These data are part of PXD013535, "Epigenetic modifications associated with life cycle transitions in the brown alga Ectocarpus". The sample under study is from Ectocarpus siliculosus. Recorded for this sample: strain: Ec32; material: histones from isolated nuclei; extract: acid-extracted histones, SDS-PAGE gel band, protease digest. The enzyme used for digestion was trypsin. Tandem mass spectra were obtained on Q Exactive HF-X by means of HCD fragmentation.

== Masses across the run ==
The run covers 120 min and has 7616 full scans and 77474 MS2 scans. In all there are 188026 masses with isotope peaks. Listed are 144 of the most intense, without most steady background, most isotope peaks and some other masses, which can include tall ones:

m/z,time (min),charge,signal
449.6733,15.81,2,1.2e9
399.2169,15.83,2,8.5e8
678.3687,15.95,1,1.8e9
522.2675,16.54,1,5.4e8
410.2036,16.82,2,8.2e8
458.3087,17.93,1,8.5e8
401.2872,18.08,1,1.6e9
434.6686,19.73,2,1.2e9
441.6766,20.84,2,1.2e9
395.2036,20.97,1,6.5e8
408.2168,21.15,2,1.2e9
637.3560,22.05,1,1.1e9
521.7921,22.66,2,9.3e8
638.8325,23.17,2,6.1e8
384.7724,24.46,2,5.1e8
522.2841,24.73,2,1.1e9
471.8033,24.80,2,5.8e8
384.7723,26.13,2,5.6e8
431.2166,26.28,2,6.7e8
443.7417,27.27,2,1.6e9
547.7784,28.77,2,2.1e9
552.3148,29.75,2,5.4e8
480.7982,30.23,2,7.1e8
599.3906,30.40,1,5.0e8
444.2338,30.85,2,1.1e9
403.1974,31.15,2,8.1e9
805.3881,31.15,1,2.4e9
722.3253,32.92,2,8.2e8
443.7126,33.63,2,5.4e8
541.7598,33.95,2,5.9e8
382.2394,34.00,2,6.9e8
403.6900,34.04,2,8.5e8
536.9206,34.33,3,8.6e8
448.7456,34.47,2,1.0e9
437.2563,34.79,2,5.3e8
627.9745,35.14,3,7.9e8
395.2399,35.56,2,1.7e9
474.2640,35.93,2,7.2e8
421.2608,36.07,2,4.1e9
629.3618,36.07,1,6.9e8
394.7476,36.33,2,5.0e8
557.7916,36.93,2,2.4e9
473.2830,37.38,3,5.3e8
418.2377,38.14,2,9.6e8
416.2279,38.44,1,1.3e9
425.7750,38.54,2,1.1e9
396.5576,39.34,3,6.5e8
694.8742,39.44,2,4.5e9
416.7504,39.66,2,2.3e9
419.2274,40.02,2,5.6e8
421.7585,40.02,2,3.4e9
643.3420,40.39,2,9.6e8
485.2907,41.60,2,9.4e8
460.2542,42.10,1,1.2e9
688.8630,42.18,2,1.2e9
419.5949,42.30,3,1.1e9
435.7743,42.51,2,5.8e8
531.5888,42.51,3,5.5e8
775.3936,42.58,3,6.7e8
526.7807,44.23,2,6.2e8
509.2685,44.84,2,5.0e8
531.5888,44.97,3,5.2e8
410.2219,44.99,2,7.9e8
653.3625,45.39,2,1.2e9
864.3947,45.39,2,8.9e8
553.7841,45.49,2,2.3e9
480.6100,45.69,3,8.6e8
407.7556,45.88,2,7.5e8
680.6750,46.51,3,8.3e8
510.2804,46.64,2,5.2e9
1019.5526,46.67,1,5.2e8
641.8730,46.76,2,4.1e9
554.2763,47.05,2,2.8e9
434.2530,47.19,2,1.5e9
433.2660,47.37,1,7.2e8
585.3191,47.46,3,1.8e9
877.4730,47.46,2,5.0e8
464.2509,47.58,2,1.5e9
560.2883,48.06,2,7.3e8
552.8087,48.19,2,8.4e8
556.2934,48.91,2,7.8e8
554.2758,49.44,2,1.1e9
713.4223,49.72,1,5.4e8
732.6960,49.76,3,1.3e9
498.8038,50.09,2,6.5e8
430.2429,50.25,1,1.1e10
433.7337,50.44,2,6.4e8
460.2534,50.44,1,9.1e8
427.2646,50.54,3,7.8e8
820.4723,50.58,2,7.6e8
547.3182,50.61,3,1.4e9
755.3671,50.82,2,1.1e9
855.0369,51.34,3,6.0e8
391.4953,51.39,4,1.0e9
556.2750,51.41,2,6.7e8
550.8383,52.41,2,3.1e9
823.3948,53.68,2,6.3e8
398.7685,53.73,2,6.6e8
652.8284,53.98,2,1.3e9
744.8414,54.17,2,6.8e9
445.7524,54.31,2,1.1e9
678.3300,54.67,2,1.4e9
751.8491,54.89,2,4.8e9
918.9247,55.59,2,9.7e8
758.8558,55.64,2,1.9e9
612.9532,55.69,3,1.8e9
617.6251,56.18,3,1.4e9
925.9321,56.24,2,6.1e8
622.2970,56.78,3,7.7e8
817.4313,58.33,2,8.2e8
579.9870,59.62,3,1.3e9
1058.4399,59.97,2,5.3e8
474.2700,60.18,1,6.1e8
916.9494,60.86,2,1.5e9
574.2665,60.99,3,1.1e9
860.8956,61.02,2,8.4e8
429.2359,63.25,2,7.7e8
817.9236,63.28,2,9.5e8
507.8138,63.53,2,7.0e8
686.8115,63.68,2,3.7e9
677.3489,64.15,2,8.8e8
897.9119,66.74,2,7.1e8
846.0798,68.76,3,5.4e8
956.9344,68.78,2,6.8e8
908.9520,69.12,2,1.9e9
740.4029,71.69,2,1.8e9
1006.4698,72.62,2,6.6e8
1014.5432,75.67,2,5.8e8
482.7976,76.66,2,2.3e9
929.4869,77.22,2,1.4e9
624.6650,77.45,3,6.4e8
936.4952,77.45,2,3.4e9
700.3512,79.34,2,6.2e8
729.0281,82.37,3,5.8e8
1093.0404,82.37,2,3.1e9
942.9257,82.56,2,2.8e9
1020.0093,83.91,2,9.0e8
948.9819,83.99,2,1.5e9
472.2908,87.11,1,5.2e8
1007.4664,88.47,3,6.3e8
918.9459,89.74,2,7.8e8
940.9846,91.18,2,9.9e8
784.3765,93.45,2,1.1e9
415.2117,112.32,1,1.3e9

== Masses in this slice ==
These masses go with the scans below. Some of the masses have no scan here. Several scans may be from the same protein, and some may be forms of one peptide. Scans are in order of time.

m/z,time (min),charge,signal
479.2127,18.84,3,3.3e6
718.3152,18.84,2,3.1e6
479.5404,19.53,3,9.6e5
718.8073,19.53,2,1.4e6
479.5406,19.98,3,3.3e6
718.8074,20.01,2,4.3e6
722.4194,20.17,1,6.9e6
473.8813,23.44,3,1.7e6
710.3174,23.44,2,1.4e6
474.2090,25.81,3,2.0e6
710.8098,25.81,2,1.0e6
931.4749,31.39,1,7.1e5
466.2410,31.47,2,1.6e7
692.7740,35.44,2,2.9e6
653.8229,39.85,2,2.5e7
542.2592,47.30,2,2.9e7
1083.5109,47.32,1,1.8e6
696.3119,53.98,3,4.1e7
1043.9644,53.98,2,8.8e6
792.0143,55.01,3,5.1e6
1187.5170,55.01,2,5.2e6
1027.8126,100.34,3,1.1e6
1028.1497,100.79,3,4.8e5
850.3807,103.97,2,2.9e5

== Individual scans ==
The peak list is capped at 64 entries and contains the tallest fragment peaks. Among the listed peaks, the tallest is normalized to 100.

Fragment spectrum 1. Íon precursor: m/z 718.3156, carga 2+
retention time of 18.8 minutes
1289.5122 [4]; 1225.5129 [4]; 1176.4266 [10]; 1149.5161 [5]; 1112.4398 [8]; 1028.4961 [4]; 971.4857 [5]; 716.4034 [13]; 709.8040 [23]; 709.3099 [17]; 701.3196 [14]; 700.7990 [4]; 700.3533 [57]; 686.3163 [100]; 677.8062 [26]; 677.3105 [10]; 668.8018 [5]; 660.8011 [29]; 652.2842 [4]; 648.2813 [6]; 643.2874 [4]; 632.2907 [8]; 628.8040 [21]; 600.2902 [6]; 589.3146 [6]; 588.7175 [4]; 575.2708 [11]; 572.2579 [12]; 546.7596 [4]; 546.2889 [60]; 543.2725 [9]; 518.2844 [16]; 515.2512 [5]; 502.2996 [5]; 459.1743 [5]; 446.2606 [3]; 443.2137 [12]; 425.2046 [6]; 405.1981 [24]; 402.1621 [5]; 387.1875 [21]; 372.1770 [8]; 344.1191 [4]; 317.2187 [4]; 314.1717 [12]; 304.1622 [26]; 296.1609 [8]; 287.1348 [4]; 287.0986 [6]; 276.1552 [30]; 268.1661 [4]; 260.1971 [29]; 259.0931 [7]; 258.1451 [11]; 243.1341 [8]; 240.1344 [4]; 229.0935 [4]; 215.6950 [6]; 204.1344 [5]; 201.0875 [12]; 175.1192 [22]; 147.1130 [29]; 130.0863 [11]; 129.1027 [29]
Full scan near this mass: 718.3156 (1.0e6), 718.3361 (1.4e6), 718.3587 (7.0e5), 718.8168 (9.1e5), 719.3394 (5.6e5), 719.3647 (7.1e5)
Fragment matches: 686.32 prec-CH4SO(2+) | 147.11 y1 | 260.20 y2 | 660.80 y13(2+) | 129.10 y1-H2O | 709.80 prec-NH3(2+) | 628.80 y13-CH4SO(2+) | 709.31 prec-H2O(2+) | 716.40 y6 | 130.09 y1-NH3 | 575.27 y11(2+) | 1176.43 b12 | 543.27 y11-CH4SO(2+) | 1112.44 b12-CH4SO | 632.29 y12(2+) | 600.29 y12-CH4SO(2+) | 287.10 b3 | 1149.52 y11 | 971.49 y9-CH4SO | 1289.51 b13 | 1225.51 b13-CH4SO | 546.76 y10(2+) | 344.12 b4 | 229.09 int. GNG | 588.72 b12(2+) | 652.28 y13-NH3(2+) | 446.26 y4
Hits:
1. DGNGGGM(ox)DNRGELK	secure
Source protein: Uncharacterized protein (Esi_0466_0010, D7G262)

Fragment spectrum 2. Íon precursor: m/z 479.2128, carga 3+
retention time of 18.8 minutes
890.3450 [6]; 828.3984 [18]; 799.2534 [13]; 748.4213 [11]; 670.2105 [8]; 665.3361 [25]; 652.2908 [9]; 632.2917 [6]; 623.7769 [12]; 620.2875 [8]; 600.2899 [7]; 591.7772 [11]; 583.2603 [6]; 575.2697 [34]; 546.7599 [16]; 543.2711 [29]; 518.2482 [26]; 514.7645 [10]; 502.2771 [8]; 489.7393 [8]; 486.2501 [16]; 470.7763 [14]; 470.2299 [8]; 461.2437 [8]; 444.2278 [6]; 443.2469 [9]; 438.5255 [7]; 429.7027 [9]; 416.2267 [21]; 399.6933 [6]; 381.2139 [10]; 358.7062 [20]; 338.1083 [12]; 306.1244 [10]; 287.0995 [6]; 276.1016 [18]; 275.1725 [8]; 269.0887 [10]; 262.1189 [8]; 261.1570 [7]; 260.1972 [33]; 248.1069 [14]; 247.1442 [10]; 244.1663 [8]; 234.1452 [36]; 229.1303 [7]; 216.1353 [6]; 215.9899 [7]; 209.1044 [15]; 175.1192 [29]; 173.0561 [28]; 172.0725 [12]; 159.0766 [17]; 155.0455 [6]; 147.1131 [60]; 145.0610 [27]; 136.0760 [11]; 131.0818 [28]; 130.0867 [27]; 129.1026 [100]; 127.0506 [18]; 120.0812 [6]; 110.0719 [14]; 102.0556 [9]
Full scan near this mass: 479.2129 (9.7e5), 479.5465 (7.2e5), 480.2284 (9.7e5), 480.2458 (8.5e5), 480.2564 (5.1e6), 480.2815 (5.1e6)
The same neutral mass as scan 1, at another charge and at about the same time. Shared peaks include scan 1's b3, y1, y2, y10(2+), y11(2+) and y12(2+).
Fragment matches: 129.10 y1-H2O | 147.11 y1 | 575.27 y11(2+) | 260.20 y2 | 543.27 y11-CH4SO(2+) | 173.06 b2 | 130.09 y1-NH3 | 145.06 a2 | 518.25 y9(2+) | 358.71 y6(2+) | 546.76 y10(2+) | 486.25 y9-CH4SO(2+) | 623.78 y12-NH3(2+) | 172.07 int. GGG | 269.09 b3-H2O | 514.76 y10-CH4SO(2+) | 102.06 immonium E | 652.29 y13-NH3(2+) | 489.74 y8(2+) | 600.29 y12-CH4SO(2+) | 632.29 y12(2+) | 155.05 b2-H2O | 287.10 b3
Hits:
1. DGNGGGM(ox)DNRGELK	secure
Source protein: Uncharacterized protein (Esi_0466_0010, D7G262)

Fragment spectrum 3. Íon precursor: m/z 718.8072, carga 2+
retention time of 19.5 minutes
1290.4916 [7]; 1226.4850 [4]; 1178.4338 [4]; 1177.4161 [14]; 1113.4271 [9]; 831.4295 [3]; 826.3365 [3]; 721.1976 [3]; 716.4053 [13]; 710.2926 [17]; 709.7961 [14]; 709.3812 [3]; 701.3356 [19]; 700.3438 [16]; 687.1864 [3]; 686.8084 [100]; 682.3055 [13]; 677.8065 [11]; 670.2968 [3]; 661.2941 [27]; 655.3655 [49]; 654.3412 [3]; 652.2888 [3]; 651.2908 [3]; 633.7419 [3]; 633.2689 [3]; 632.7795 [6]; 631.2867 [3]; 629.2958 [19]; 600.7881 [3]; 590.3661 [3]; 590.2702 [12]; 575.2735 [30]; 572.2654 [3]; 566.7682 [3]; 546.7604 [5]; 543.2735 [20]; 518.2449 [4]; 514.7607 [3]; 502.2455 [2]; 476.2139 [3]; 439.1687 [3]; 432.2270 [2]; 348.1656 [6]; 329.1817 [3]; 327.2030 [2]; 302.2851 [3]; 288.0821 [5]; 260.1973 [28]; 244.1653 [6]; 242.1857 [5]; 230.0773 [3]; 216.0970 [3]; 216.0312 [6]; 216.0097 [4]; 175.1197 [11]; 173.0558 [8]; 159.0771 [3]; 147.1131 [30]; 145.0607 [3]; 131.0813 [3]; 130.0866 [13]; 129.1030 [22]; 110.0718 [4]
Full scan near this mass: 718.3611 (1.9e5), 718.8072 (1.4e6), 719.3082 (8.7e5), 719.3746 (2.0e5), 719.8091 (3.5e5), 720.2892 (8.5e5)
Compared with scan 1, the neutral mass is about 0.98 Da heavier. Recurring here: scan 1's y1, y2, y6, y10(2+) and y11(2+). Moved by the same mass, divided by the ion's charge: scan 1's b3 to 288.08, b12 to 1177.42, b13 to 1290.49, y12(2+) to 632.78, y13(2+) to 661.29.
Fragment matches: 686.81 prec-CH4SO(2+) | 147.11 y1 | 575.27 y11(2+) | 260.20 y2 | 661.29 y13(2+) | 129.10 y1-H2O | 543.27 y11-CH4SO(2+) | 629.30 y13-CH4SO(2+) | 710.29 prec-NH3(2+) | 1177.42 b12 | 709.80 prec-H2O(2+) | 130.09 y1-NH3 | 716.41 y6 | 173.06 b2 | 1290.49 b13 | 632.78 y12(2+) | 242.19 y2-H2O | 288.08 b3 | 546.76 y10(2+) | 518.24 y9(2+) | 831.43 y7 | 721.20 b8 | 652.29 y13-H2O(2+) | 600.79 y12-CH4SO(2+) | 145.06 a2 | 514.76 y10-CH4SO(2+) | 230.08 int. GN(deam)G
Hits:
1. DGN(deam)GGGM(ox)DNRGELK	secure
Source protein: Uncharacterized protein (Esi_0466_0010, D7G262)

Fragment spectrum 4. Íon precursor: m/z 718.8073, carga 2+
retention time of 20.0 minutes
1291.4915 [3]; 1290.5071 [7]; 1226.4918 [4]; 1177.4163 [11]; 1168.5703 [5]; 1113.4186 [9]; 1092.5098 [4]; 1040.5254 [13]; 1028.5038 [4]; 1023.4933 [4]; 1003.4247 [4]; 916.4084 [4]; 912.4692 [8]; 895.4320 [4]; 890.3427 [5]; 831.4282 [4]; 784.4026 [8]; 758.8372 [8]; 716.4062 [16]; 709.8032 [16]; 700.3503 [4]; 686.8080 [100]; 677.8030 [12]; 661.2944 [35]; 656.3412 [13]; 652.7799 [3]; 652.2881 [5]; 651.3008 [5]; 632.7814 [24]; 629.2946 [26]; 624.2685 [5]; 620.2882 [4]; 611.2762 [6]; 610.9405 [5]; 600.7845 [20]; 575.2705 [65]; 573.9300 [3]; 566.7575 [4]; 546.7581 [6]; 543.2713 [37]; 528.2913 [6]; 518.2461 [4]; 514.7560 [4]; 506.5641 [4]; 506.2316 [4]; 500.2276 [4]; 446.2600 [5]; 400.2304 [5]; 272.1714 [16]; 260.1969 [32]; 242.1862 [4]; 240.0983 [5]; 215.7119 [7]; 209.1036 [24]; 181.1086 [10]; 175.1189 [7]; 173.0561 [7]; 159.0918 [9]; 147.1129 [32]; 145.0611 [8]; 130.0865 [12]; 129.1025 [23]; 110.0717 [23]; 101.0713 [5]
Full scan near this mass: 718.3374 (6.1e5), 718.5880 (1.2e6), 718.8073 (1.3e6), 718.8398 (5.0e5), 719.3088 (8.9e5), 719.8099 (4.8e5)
The same precursor as scan 3 and at about the same time. Recurring here: that scan's y2, y6, y7, y9(2+), y10(2+), y11(2+), y12(2+) and y13(2+).
Fragment matches: 686.81 prec-CH4SO(2+) | 575.27 y11(2+) | 543.27 y11-CH4SO(2+) | 661.29 y13(2+) | 147.11 y1 | 260.20 y2 | 629.29 y13-CH4SO(2+) | 632.78 y12(2+) | 129.10 y1-H2O | 600.78 y12-CH4SO(2+) | 709.80 prec-H2O(2+) | 716.41 y6 | 130.09 y1-NH3 | 1177.42 b12 | 1113.42 b12-CH4SO | 145.06 a2 | 1290.51 b13 | 173.06 b2 | 546.76 y10(2+) | 652.29 y13-H2O(2+) | 624.27 y12-NH3(2+) | 446.26 y4 | 242.19 y2-H2O | 514.76 y10-CH4SO(2+) | 831.43 y7 | 1092.51 y10 | 566.76 y11-NH3(2+) | 518.25 y9(2+) | 652.78 y13-NH3(2+)
Hits:
1. DGN(deam)GGGM(ox)DNRGELK	secure
Source protein: Uncharacterized protein (Esi_0466_0010, D7G262)

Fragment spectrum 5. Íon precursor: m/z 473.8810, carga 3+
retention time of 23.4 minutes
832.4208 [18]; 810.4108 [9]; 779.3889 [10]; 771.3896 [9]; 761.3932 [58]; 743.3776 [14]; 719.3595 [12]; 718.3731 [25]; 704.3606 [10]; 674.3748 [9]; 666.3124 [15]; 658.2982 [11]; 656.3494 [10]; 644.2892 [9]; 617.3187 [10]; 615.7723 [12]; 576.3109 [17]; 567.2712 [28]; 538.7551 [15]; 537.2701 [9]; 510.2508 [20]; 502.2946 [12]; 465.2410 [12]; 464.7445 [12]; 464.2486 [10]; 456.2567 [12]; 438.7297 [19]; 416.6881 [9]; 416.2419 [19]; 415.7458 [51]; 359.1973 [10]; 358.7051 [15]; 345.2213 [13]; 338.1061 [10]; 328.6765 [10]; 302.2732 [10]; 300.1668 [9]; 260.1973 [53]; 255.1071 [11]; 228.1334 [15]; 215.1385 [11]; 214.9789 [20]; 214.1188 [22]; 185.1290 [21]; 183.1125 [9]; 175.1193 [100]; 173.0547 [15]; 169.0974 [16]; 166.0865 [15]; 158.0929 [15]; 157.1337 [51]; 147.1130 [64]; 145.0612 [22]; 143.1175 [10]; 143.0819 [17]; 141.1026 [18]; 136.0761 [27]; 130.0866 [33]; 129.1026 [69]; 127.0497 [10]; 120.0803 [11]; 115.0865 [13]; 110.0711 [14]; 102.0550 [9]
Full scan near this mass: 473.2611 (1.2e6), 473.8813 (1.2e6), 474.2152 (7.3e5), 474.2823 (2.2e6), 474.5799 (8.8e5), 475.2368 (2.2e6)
Relative to scan 2, the neutral mass is about 16.00 Da lighter. The peaks in common include scan 2's b2, y1, y2 and y6(2+). Moved by the same mass, divided by the ion's charge: that scan's y9(2+) to 510.25, y10(2+) to 538.76, y11(2+) to 567.27.
Fragment matches: 129.10 y1-H2O | 147.11 y1 | 260.20 y2 | 130.09 y1-NH3 | 567.27 y11(2+) | 145.06 a2 | 510.25 y9(2+) | 358.71 y6(2+) | 538.76 y10(2+) | 173.05 b2 | 456.26 int. RGEL | 615.77 y12-NH3(2+) | 644.29 y13-NH3(2+) | 102.06 immonium E
Hits:
1. DGNGGGMDNRGELK	secure
Source protein: Uncharacterized protein (Esi_0466_0010, D7G262)

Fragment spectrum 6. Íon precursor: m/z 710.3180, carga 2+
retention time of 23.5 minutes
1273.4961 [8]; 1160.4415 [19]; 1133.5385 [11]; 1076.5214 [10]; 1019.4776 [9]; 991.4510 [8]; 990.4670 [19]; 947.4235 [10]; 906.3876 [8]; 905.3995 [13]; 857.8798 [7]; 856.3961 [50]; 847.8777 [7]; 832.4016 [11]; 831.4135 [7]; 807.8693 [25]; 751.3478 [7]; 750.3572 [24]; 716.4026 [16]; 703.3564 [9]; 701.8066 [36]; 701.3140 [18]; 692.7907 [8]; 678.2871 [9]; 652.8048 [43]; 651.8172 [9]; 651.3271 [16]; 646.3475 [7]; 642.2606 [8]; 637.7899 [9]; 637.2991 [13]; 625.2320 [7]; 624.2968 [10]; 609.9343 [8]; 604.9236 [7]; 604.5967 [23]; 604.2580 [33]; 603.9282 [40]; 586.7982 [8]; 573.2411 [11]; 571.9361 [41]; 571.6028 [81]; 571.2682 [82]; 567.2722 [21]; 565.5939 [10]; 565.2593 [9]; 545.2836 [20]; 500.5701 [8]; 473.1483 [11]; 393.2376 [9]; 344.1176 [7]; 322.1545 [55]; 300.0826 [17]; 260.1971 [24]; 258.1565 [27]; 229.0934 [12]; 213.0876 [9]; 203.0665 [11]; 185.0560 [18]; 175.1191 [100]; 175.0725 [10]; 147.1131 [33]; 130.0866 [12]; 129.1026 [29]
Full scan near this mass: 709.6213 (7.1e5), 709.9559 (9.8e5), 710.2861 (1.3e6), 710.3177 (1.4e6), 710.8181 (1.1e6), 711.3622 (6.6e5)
Same neutral mass as scan 5, in a different charge state and at about the same time. Recurring here: scan 5's y1, y2 and y11(2+).
Fragment matches: 652.80 y13(2+) | 701.81 prec-NH3(2+) | 147.11 y1 | 129.10 y1-H2O | 260.20 y2 | 567.27 y11(2+) | 1160.44 b12 | 701.31 prec-H2O(2+) | 716.40 y6 | 130.09 y1-NH3 | 229.09 int. GNG | 1133.54 y11 | 1076.52 y10 | 624.30 y12(2+) | 344.12 b4
Hits:
1. DGNGGGMDNRGELK	secure
Source protein: Uncharacterized protein (Esi_0466_0010, D7G262)

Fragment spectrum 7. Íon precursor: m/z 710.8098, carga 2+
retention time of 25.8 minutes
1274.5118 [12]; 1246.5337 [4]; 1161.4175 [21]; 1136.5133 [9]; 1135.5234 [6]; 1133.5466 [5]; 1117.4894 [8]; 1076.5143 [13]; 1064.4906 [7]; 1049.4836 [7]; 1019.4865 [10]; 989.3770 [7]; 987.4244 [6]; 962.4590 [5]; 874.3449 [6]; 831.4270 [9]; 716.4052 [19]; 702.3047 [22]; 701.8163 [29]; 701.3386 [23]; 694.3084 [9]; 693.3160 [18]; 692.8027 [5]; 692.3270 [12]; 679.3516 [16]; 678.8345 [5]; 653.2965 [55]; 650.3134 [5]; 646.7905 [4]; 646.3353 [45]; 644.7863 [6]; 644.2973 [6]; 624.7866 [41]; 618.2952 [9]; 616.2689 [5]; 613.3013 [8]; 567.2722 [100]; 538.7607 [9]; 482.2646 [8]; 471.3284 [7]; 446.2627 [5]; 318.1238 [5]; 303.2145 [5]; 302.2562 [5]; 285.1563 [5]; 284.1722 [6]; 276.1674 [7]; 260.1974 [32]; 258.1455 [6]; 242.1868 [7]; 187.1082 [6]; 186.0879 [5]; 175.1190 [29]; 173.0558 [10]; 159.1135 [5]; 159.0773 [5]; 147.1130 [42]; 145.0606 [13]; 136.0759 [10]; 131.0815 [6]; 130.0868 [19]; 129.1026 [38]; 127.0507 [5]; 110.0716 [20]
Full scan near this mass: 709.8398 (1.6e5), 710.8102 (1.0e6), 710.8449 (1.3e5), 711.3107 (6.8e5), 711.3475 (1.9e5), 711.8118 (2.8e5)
Compared with scan 6, the neutral mass is about 0.98 Da heavier. Shared peaks include scan 6's y1, y2, y6, y10, y11 and y11(2+). Shifted by that mass, divided by the ion's charge: that scan's b12 to 1161.42, y12(2+) to 624.79, y13(2+) to 653.30.
Fragment matches: 567.27 y11(2+) | 653.30 y13(2+) | 147.11 y1 | 624.79 y12(2+) | 129.10 y1-H2O | 260.20 y2 | 1161.42 b12 | 716.41 y6 | 130.09 y1-NH3 | 145.06 a2 | 1076.51 y10 | 1274.51 b13 | 173.06 b2 | 1019.49 y9 | 831.43 y7 | 538.76 y10(2+) | 242.19 y2-H2O | 644.30 y13-H2O(2+) | 644.79 y13-NH3(2+) | 446.26 y4 | 616.27 y12-NH3(2+) | 1133.55 y11
Hits:
1. DGN(deam)GGGMDNRGELK	secure
Source protein: Uncharacterized protein (Esi_0466_0010, D7G262)

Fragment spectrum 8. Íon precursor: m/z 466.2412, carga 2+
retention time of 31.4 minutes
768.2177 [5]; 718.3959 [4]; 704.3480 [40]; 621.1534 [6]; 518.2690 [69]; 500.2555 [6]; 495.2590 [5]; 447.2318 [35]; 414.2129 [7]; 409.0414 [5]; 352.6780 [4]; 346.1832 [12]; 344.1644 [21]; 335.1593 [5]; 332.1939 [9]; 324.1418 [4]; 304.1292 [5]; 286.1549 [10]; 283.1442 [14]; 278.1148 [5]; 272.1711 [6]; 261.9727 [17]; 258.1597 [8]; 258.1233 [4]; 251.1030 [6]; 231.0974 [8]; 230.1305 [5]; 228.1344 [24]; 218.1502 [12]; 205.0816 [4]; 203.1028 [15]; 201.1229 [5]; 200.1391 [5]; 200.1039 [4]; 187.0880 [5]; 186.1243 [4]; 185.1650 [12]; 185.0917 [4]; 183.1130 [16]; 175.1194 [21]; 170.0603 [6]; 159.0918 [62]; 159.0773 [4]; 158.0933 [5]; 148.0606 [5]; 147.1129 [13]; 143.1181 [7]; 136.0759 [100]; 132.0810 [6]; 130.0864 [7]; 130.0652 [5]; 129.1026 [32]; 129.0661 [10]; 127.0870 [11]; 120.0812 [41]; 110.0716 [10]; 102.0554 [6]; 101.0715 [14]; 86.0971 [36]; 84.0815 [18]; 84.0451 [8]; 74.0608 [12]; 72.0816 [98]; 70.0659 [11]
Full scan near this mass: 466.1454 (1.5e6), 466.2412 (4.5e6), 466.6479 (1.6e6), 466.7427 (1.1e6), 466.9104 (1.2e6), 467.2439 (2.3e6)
Fragment matches: 72.08 immonium V | 518.27 y5 | 159.09 immonium W | 704.35 y6 | 447.23 y4 | 228.13 b3 | 175.12 y1 | 344.16 y6-NH3(2+) | 101.07 a2 | 346.18 y3 | 74.06 immonium T | 286.15 int. VW | 129.07 b2 | 258.16 int. VW-CO | 414.21 b4 | 500.26 y5-H2O | 200.14 a3 | 158.09 y1-NH3 | 230.13 int. WA-CO | 352.68 y6(2+) | 258.12 int. WA | 159.08 int. TG
Hits:
1. GAVWATGNR	secure
Source protein: Uncharacterized protein (Esi_0466_0010, D7G262)

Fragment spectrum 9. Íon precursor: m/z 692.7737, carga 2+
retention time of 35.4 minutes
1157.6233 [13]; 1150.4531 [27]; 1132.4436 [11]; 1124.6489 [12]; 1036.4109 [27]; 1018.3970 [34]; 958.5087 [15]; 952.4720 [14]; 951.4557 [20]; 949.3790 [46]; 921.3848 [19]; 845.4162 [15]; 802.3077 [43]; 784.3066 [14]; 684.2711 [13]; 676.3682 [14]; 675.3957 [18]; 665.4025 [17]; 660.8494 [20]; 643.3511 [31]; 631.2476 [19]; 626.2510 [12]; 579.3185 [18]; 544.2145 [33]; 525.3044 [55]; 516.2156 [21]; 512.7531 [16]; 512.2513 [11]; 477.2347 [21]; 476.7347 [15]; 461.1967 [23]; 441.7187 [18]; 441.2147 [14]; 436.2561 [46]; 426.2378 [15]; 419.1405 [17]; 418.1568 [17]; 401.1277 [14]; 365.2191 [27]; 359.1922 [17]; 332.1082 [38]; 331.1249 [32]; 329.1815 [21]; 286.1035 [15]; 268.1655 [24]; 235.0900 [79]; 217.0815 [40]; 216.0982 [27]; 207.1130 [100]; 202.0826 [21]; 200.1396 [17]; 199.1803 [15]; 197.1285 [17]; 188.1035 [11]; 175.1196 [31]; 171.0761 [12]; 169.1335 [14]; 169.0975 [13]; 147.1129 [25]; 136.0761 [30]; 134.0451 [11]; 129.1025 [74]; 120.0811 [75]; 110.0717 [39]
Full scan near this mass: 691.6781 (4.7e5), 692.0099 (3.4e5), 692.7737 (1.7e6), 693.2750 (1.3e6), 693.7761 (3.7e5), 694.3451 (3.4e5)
Fragment matches: 207.11 a2 | 235.09 y2 | 120.08 immonium F | 949.38 b10 | 802.31 b9 | 217.08 y2-H2O | 110.07 immonium H | 332.11 y3-NH3 | 1018.40 b11-H2O | 544.21 b5 | 331.12 y3-H2O | 1036.41 b11 | 216.10 int. NT | 1150.45 b12 | 516.22 a5 | 202.08 int. SN | 921.38 a10 | 631.25 b6 | 419.14 y4-NH3 | 418.16 y4-H2O | 784.31 b9-H2O | 626.25 b13(2+) | 1132.44 b12-H2O | 134.05 y1 | 188.10 int. NT-CO
Hits:
1. SFDGHSGGGFSNTD	secure
Source protein: Uncharacterized protein (Esi_0466_0010, D7G262)

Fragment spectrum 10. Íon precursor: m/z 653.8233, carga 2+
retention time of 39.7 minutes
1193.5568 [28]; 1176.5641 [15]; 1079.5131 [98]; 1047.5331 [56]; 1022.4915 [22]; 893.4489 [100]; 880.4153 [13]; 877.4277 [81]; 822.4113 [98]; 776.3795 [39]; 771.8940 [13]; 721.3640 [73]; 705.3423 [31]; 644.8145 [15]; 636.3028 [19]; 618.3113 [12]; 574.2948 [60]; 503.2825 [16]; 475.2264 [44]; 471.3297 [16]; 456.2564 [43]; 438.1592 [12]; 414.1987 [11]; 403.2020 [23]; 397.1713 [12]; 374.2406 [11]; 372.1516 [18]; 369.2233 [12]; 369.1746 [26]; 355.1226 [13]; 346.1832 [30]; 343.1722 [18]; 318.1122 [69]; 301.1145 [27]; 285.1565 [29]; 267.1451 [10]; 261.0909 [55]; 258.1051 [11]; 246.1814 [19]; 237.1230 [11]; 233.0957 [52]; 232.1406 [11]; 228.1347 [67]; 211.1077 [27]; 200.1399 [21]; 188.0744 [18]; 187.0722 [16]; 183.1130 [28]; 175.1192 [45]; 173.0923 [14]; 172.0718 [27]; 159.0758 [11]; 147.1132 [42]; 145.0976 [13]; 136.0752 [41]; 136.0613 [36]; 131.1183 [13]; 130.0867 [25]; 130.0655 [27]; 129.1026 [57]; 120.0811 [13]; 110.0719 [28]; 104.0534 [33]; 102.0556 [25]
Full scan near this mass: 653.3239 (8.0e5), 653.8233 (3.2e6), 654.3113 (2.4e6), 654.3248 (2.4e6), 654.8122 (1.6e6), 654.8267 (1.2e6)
Fragment matches: 893.45 y8 | 1079.51 y10 | 822.41 y7 | 721.36 y6 | 228.13 b2 | 574.29 y5 | 175.12 y1 | 475.23 y4 | 346.18 y3 | 285.16 b3 | 1193.56 y11 | 211.11 b2-NH3 | 301.11 int. NGE | 172.07 int. NG | 102.06 immonium E | 1022.49 y9 | 200.14 a2 | 372.15 int. NGEA | 187.07 int. GE | 644.81 prec-H2O(2+) | 173.09 int. AT | 145.10 int. AT-CO | 120.08 immonium F | 397.17 b4-NH3 | 232.14 y2 | 414.20 b4 | 159.08 int. GE-CO | 267.15 b3-H2O
Hits:
1. INGEATFVENGR	secure
Source protein: Uncharacterized protein (Esi_0466_0010, D7G262)
Probable co-eluting peptide: MEGLTASDEGAVK/2 at m/z 654.31, with 147.11 y1 | 246.18 y2 | 261.09 b2 | 318.11 b3 | 374.24 y4 | 503.28 y5 | 618.31 y6 | 705.34 y7 | 776.38 y8 | 877.43 y9 | 1047.53 y11

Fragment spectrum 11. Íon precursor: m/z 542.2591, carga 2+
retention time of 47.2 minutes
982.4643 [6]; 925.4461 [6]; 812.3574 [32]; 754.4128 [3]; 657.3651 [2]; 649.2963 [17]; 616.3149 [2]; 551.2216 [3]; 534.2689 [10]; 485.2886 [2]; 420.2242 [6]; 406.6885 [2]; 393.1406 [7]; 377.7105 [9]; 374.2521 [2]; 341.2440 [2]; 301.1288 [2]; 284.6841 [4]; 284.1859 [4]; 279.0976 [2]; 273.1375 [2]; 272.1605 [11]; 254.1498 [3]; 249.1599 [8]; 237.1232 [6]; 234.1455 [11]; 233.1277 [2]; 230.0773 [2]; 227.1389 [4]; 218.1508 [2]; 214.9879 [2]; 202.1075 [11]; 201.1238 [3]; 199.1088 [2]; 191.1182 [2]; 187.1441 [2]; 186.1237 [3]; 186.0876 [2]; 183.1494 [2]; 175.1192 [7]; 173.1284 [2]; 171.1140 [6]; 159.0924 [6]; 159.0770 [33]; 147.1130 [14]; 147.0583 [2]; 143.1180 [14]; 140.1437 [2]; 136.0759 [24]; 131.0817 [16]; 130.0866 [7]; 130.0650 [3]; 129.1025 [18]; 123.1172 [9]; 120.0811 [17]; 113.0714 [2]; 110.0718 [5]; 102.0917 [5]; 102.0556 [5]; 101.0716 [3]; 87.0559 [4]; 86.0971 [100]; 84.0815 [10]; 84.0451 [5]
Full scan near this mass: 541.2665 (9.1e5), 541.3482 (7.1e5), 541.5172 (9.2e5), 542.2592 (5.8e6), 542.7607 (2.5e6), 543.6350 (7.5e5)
Fragment matches: 86.10 immonium L/I | 159.08 b2 | 812.36 y6 | 136.08 immonium Y | 129.10 y1-H2O | 649.30 y5 | 131.08 a2 | 143.12 int. GL-CO | 147.11 y1 | 272.16 b3 | 234.15 y2 | 534.27 y4 | 84.08 immonium K-NH3 | 393.14 int. YDN | 130.09 y1-NH3 | 420.22 y3 | 982.46 y8 | 171.11 int. GL | 159.09 immonium W | 925.45 y7 | 87.06 immonium N | 254.15 b3-H2O | 273.14 int. NW-CO | 301.13 int. NW | 230.08 int. DN | 279.10 int. YD
Hits:
1. TGLYDNWSK	secure
Source protein: Uncharacterized protein (Esi_0466_0010, D7G262)

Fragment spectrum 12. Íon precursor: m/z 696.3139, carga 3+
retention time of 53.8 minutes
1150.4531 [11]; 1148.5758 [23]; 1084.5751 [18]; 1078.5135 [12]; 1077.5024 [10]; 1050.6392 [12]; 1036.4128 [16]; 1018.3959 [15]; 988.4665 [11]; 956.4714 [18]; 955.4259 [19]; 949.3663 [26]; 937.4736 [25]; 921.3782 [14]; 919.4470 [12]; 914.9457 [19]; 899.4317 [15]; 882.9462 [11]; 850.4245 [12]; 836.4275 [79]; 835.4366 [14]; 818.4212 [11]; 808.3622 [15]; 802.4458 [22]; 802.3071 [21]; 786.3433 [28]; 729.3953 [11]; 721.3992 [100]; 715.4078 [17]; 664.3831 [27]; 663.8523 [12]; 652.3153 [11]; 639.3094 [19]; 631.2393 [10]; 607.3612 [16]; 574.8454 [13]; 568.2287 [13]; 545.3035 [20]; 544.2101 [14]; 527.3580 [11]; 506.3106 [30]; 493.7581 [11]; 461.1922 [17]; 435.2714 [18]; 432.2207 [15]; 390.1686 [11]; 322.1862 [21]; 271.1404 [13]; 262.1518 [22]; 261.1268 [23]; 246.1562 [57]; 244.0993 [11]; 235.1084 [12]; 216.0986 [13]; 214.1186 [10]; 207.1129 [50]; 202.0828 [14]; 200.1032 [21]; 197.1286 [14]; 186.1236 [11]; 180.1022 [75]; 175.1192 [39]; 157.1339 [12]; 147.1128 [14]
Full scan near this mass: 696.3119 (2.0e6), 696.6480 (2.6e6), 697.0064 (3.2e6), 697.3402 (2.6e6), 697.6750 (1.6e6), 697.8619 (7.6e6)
Against scan 9, this peptide measures about 702.39 Da heavier. Shared peaks include scan 9's b5, b6, b9, b10, b11 and b12. Moved by the same mass: scan 9's y1 to 836.43 (y8 here), y2 to 937.47 (y9 here).
Fragment matches: 721.40 y7 | 836.43 y8 | 207.11 a2 | 175.12 y1 | 506.31 y4 | 664.38 y6 | 949.37 b10 | 937.47 y9 | 322.19 y2 | 802.31 b9 | 435.27 y3 | 607.36 y5 | 1036.41 b11 | 1018.40 b11-H2O | 544.21 b5 | 202.08 int. SN | 216.10 int. NT | 919.45 y9-H2O | 235.11 b2 | 818.42 y8-H2O | 1150.45 b12 | 631.24 b6
Hits:
1. SFDGHSGGGFSNTDGGTAIFR	secure
Source protein: Uncharacterized protein (Esi_0466_0010, D7G262)
Probable co-eluting peptide: GAAAATFFKPALVK/2 at m/z 696.41, with 147.11 y1 | 200.10 b3 | 271.14 b4 | 527.36 y5 | 1050.64 y9

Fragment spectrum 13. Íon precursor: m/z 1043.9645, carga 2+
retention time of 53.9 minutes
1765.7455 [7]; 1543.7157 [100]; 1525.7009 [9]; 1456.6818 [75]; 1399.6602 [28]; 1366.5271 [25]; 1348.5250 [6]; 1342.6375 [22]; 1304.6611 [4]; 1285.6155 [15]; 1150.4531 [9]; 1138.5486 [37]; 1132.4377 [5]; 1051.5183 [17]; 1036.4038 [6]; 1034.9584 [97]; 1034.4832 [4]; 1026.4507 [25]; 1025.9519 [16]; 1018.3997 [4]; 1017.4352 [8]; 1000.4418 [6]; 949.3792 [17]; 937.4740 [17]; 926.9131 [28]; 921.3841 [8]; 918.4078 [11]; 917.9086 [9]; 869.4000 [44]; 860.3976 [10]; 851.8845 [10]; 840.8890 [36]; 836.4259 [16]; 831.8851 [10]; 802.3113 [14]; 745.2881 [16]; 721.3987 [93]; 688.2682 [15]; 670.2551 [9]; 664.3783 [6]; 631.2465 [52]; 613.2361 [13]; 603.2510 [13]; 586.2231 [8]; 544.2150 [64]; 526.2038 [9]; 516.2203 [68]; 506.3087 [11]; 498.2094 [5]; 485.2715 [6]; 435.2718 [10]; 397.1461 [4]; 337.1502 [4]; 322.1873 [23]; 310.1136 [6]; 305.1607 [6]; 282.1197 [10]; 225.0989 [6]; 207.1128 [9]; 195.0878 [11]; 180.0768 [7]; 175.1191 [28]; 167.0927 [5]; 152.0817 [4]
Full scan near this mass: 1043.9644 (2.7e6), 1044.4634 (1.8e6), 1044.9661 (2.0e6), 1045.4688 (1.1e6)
Same neutral mass as scan 12, in a different charge state and at about the same time. Shared peaks include scan 12's y1, y2, y3, y4, y6, y7, y8 and y9.
Fragment matches: 1543.72 y16 | 1034.96 prec-H2O(2+) | 721.40 y7 | 1456.68 y15 | 516.22 a5 | 544.22 b5 | 631.25 b6 | 869.40 y18(2+) | 1138.55 y11 | 840.89 y17(2+) | 926.91 y19(2+) | 1399.66 y14 | 175.12 y1 | 1366.53 b14 | 322.19 y2 | 1342.64 y13 | 1051.52 y10 | 949.38 b10 | 937.47 y9 | 836.43 y8 | 745.29 b8 | 1285.62 y12 | 688.27 b7 | 802.31 b9 | 613.24 b6-H2O | 603.25 a6 | 195.09 int. GH | 918.41 y19-NH3(2+) | 506.31 y4 | 435.27 y3 | 831.89 y17-H2O(2+) | 860.40 y18-H2O(2+) | 282.12 int. GHS | 526.20 b5-H2O | 670.26 b7-H2O | 917.91 y19-H2O(2+) | 207.11 a2 | 1525.70 y16-H2O | 1150.45 b12 | 921.38 a10 | 1765.75 b19 | 1000.44 y20(2+) | 1036.40 b11 | 225.10 int. HS | 664.38 y6 | 310.11 int. DGH | 1348.53 b14-H2O | 305.16 y2-NH3 | 167.09 int. GH-CO | 1132.44 b12-H2O | 1034.48 y10-NH3 | 1018.40 b11-H2O | 397.15 int. DGHS
Hits:
1. SFDGHSGGGFSNTDGGTAIFR	secure
Source protein: Uncharacterized protein (Esi_0466_0010, D7G262)

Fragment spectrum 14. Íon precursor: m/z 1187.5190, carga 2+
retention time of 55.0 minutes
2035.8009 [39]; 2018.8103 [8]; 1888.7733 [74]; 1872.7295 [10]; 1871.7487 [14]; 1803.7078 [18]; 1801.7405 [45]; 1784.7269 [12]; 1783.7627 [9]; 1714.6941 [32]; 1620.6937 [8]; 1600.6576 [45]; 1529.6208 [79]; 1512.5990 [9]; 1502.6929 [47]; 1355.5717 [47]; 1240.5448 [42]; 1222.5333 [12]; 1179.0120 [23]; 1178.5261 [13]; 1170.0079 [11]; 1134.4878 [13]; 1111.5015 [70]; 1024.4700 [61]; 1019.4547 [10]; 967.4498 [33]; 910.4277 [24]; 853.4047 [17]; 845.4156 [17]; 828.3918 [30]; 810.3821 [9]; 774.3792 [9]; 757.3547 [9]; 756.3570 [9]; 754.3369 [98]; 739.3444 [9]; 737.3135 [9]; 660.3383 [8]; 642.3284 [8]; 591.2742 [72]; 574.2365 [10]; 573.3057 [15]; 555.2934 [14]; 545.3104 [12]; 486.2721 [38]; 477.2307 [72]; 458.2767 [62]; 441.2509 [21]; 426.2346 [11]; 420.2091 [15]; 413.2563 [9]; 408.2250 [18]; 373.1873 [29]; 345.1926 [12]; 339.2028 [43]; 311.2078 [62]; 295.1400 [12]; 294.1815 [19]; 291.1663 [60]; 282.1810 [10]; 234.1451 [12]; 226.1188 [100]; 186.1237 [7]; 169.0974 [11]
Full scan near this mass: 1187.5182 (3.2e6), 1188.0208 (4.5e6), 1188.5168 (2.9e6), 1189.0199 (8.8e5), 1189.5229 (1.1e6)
Fragment matches: 226.12 b3 | 754.34 y7 | 1529.62 y15 | 1888.77 y19 | 477.23 y5 | 591.27 y6 | 1111.50 y12 | 458.28 a5 | 311.21 a4 | 1024.47 y11 | 291.17 y3 | 1355.57 y14 | 1600.66 y16 | 1801.74 y18 | 339.20 b4 | 1240.54 y13 | 486.27 b5 | 967.45 y10 | 1714.69 y17 | 828.39 b9-NH3 | 910.43 y9 | 1179.01 prec-NH3(2+) | 845.42 b9 | 853.40 y8 | 420.21 y4 | 573.31 b6 | 1871.75 y19-NH3 | 555.29 b6-H2O | 1134.49 b11 | 1222.53 y13-H2O | 545.31 a6 | 234.15 y2 | 169.10 int. PA | 282.18 int. PAL | 1019.45 b10 | 737.31 y7-NH3 | 1783.76 b18 | 1512.60 y15-NH3 | 757.35 b8-NH3 | 774.38 b8 | 1620.69 b17 | 642.33 b7-H2O | 2018.81 y20-NH3 | 660.34 b7
Hits:
1. GPALFSSNAC(pam)DESGGGVYNGEGSK	probable
Source protein: Uncharacterized protein (Esi_0466_0010, D7G262)

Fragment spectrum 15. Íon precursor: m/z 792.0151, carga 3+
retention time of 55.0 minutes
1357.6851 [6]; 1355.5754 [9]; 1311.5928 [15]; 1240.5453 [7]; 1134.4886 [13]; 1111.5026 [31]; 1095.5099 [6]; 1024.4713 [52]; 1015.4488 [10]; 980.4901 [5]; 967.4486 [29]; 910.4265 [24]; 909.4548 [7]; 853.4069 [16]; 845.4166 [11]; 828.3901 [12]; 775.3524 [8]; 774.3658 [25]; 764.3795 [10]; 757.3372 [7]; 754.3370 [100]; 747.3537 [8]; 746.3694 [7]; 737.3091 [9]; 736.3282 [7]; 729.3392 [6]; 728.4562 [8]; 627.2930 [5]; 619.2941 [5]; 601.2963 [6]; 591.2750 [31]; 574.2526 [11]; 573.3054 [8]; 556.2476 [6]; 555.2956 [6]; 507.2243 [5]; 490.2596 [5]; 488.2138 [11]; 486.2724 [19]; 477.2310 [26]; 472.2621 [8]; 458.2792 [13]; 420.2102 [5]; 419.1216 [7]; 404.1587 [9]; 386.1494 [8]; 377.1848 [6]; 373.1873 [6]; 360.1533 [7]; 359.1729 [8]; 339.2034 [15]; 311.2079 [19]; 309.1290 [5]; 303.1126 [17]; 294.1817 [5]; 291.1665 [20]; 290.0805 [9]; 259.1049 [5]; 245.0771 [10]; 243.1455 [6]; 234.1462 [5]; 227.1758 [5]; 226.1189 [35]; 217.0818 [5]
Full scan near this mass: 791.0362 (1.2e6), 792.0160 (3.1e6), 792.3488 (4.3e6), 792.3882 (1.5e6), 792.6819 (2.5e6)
The same neutral mass as scan 14, at another charge and at about the same time. The peaks in common include scan 14's y7, y8, y9, y10, y11, y12, y13 and y14.
Fragment matches: 754.34 y7 | 1024.47 y11 | 226.12 b3 | 1111.50 y12 | 591.28 y6 | 967.45 y10 | 477.23 y5 | 910.43 y9 | 291.17 y3 | 311.21 a4 | 486.27 b5 | 853.41 y8 | 339.20 b4 | 458.28 a5 | 1134.49 b11 | 828.39 b9-NH3 | 574.25 y6-NH3 | 845.42 b9 | 245.08 int. DE | 1355.58 y14 | 290.08 int. C(pam)D | 737.31 y7-NH3 | 573.31 b6 | 360.15 int. SSNA | 419.12 int. C(pam)DE | 1240.55 y13 | 736.33 y7-H2O | 377.18 int. VYN | 555.30 b6-H2O | 259.10 int. SGGG | 217.08 int. ES | 420.21 y4 | 234.15 y2
Hits:
1. GPALFSSNAC(pam)DESGGGVYNGEGSK	favoured
Source protein: Uncharacterized protein (Esi_0466_0010, D7G262), if the peptide is right

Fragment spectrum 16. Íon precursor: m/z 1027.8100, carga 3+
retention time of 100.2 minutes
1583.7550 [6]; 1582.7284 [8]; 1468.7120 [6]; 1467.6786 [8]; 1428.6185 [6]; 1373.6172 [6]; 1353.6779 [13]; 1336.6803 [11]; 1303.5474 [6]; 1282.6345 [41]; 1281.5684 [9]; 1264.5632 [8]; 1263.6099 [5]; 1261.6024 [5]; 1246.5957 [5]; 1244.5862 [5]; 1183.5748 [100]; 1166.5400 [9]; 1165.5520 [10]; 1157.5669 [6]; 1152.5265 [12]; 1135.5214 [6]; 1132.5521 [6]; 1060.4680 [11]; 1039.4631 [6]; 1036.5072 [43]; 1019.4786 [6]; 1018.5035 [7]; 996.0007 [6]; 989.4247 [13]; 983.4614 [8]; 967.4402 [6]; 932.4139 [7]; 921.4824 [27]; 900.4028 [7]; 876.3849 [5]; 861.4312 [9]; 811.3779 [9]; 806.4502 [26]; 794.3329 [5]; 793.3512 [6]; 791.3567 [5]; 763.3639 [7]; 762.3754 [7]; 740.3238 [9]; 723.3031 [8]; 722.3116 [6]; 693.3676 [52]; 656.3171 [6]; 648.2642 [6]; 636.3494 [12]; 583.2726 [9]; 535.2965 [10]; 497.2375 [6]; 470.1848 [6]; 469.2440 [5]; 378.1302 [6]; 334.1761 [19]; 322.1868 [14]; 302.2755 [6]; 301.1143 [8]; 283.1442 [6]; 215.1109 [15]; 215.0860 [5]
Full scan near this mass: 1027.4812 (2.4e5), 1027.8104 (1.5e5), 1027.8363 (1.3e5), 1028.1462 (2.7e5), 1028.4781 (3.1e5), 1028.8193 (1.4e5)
Fragment matches: 1183.57 y10 | 693.37 y6 | 1036.51 y9 | 1282.63 y11 | 921.48 y8 | 806.45 y7 | 334.18 b3 | 322.19 y2 | 1353.68 y12 | 1152.53 b11 | 636.35 y5 | 1165.55 y10-H2O | 535.30 y4 | 1281.57 b12 | 740.32 b6 | 1166.54 y10-NH3 | 301.11 int. ADN | 1582.73 y14 | 1264.56 b12-NH3 | 723.30 b6-NH3 | 1018.50 y9-H2O | 378.13 int. FDD | 1135.52 b11-NH3 | 497.24 b4 | 1039.46 b10 | 1019.48 y9-NH3 | 722.31 b6-H2O | 1428.62 b13 | 793.35 b7-H2O | 469.24 a4 | 794.33 b7-NH3
Hits:
1. SVFYNEAGGNIEFADNAVFDDIGTNVFR	secure
Source protein: Uncharacterized protein (Esi_0466_0010, D7G262)

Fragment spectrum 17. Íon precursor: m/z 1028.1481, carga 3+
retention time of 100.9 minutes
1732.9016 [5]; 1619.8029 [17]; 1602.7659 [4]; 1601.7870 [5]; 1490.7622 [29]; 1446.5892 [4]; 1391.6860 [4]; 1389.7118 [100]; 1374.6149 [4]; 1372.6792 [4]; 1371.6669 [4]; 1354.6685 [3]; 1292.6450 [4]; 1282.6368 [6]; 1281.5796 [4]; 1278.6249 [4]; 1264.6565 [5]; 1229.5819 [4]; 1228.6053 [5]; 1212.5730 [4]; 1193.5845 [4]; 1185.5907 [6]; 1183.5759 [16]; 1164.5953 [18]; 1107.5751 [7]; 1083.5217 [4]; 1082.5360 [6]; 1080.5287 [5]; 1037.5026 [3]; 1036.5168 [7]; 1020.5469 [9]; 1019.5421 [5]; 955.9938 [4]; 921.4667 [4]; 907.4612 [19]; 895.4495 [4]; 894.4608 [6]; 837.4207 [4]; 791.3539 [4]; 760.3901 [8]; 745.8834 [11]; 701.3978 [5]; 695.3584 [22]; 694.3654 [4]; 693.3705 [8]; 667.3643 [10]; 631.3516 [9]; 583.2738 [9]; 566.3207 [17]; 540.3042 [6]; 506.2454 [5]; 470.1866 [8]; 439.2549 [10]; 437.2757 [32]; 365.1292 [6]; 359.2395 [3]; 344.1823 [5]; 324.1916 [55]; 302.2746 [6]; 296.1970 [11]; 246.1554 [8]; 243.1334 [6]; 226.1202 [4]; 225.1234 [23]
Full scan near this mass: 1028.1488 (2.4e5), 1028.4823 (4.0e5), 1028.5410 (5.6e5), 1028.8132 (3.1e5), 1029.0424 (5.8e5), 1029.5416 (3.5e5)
Fragment matches: 1183.58 y10 | 583.27 y10-H2O(2+) | 693.37 y6 | 1036.52 y9 | 1282.64 y11 | 1264.66 y11-H2O | 1374.61 y25(2+) | 921.47 y8 | 1281.58 b12
Hits:
1. SVFYNEAGGNIEFADNAVFDDIGTNVFR selected as M+1	probable
Source protein: Uncharacterized protein (Esi_0466_0010, D7G262)

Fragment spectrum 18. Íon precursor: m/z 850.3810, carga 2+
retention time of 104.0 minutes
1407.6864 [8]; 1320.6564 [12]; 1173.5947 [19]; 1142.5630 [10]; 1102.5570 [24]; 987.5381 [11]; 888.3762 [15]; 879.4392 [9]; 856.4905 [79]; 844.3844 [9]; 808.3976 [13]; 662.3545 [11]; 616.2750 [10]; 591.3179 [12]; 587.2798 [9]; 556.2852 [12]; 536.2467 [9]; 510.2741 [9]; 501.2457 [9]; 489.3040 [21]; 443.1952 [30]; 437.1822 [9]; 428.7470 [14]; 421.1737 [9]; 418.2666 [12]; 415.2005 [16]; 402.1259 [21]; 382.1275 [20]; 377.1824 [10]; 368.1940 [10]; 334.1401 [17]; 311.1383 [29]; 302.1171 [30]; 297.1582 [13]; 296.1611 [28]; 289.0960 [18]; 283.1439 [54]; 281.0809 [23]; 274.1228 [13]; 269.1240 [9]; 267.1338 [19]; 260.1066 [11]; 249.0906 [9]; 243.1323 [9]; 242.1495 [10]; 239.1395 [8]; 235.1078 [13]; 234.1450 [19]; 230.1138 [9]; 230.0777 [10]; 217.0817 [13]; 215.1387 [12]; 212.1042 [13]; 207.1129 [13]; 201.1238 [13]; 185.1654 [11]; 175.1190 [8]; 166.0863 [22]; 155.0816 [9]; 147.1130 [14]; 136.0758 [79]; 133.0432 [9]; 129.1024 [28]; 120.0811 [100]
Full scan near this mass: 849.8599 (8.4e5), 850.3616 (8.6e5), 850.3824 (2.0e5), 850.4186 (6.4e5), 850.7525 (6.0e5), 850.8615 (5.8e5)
Fragment matches: no assignments
Hits: none found

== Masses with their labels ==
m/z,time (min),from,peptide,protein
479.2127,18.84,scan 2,DGNGGGM(ox)DNRGELK,Uncharacterized protein (D7G262)
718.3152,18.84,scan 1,DGNGGGM(ox)DNRGELK,Uncharacterized protein (D7G262)
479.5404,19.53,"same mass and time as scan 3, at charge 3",DGN(deam)GGGM(ox)DNRGELK,Uncharacterized protein (D7G262)
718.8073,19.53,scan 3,DGN(deam)GGGM(ox)DNRGELK,Uncharacterized protein (D7G262)
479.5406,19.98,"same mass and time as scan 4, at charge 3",DGN(deam)GGGM(ox)DNRGELK,Uncharacterized protein (D7G262)
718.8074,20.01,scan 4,DGN(deam)GGGM(ox)DNRGELK,Uncharacterized protein (D7G262)
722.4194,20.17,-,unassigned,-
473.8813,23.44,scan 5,DGNGGGMDNRGELK,Uncharacterized protein (D7G262)
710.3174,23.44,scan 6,DGNGGGMDNRGELK,Uncharacterized protein (D7G262)
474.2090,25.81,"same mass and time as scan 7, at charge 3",DGN(deam)GGGMDNRGELK,Uncharacterized protein (D7G262)
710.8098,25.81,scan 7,DGN(deam)GGGMDNRGELK,Uncharacterized protein (D7G262)
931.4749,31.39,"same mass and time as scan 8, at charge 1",GAVWATGNR,Uncharacterized protein (D7G262)
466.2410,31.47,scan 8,GAVWATGNR,Uncharacterized protein (D7G262)
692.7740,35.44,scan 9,SFDGHSGGGFSNTD,Uncharacterized protein (D7G262)
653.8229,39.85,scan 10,INGEATFVENGR,Uncharacterized protein (D7G262)
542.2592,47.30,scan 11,TGLYDNWSK,Uncharacterized protein (D7G262)
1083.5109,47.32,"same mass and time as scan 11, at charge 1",TGLYDNWSK,Uncharacterized protein (D7G262)
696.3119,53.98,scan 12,SFDGHSGGGFSNTDGGTAIFR,Uncharacterized protein (D7G262)
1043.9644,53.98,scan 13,SFDGHSGGGFSNTDGGTAIFR,Uncharacterized protein (D7G262)
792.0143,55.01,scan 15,GPALFSSNAC(pam)DESGGGVYNGEGSK (uncertain),"Uncharacterized protein (D7G262), if the peptide is right"
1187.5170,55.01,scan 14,GPALFSSNAC(pam)DESGGGVYNGEGSK,Uncharacterized protein (D7G262)
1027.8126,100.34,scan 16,SVFYNEAGGNIEFADNAVFDDIGTNVFR,Uncharacterized protein (D7G262)
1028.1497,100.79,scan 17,SVFYNEAGGNIEFADNAVFDDIGTNVFR selected as M+1,Uncharacterized protein (D7G262)
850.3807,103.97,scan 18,unassigned,-

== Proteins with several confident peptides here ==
- Scans 1, 2, 3, 4, 5, 6, 7, 8, 9, 10, 11, 12, 13, 14, 16 and 17: 8 peptides of Uncharacterized protein (Esi_0466_0010, D7G262). These scans cover residues 138-165, 196-252, 259-281 and 284-292 of its 357 residues. Scan 15 may belong here too.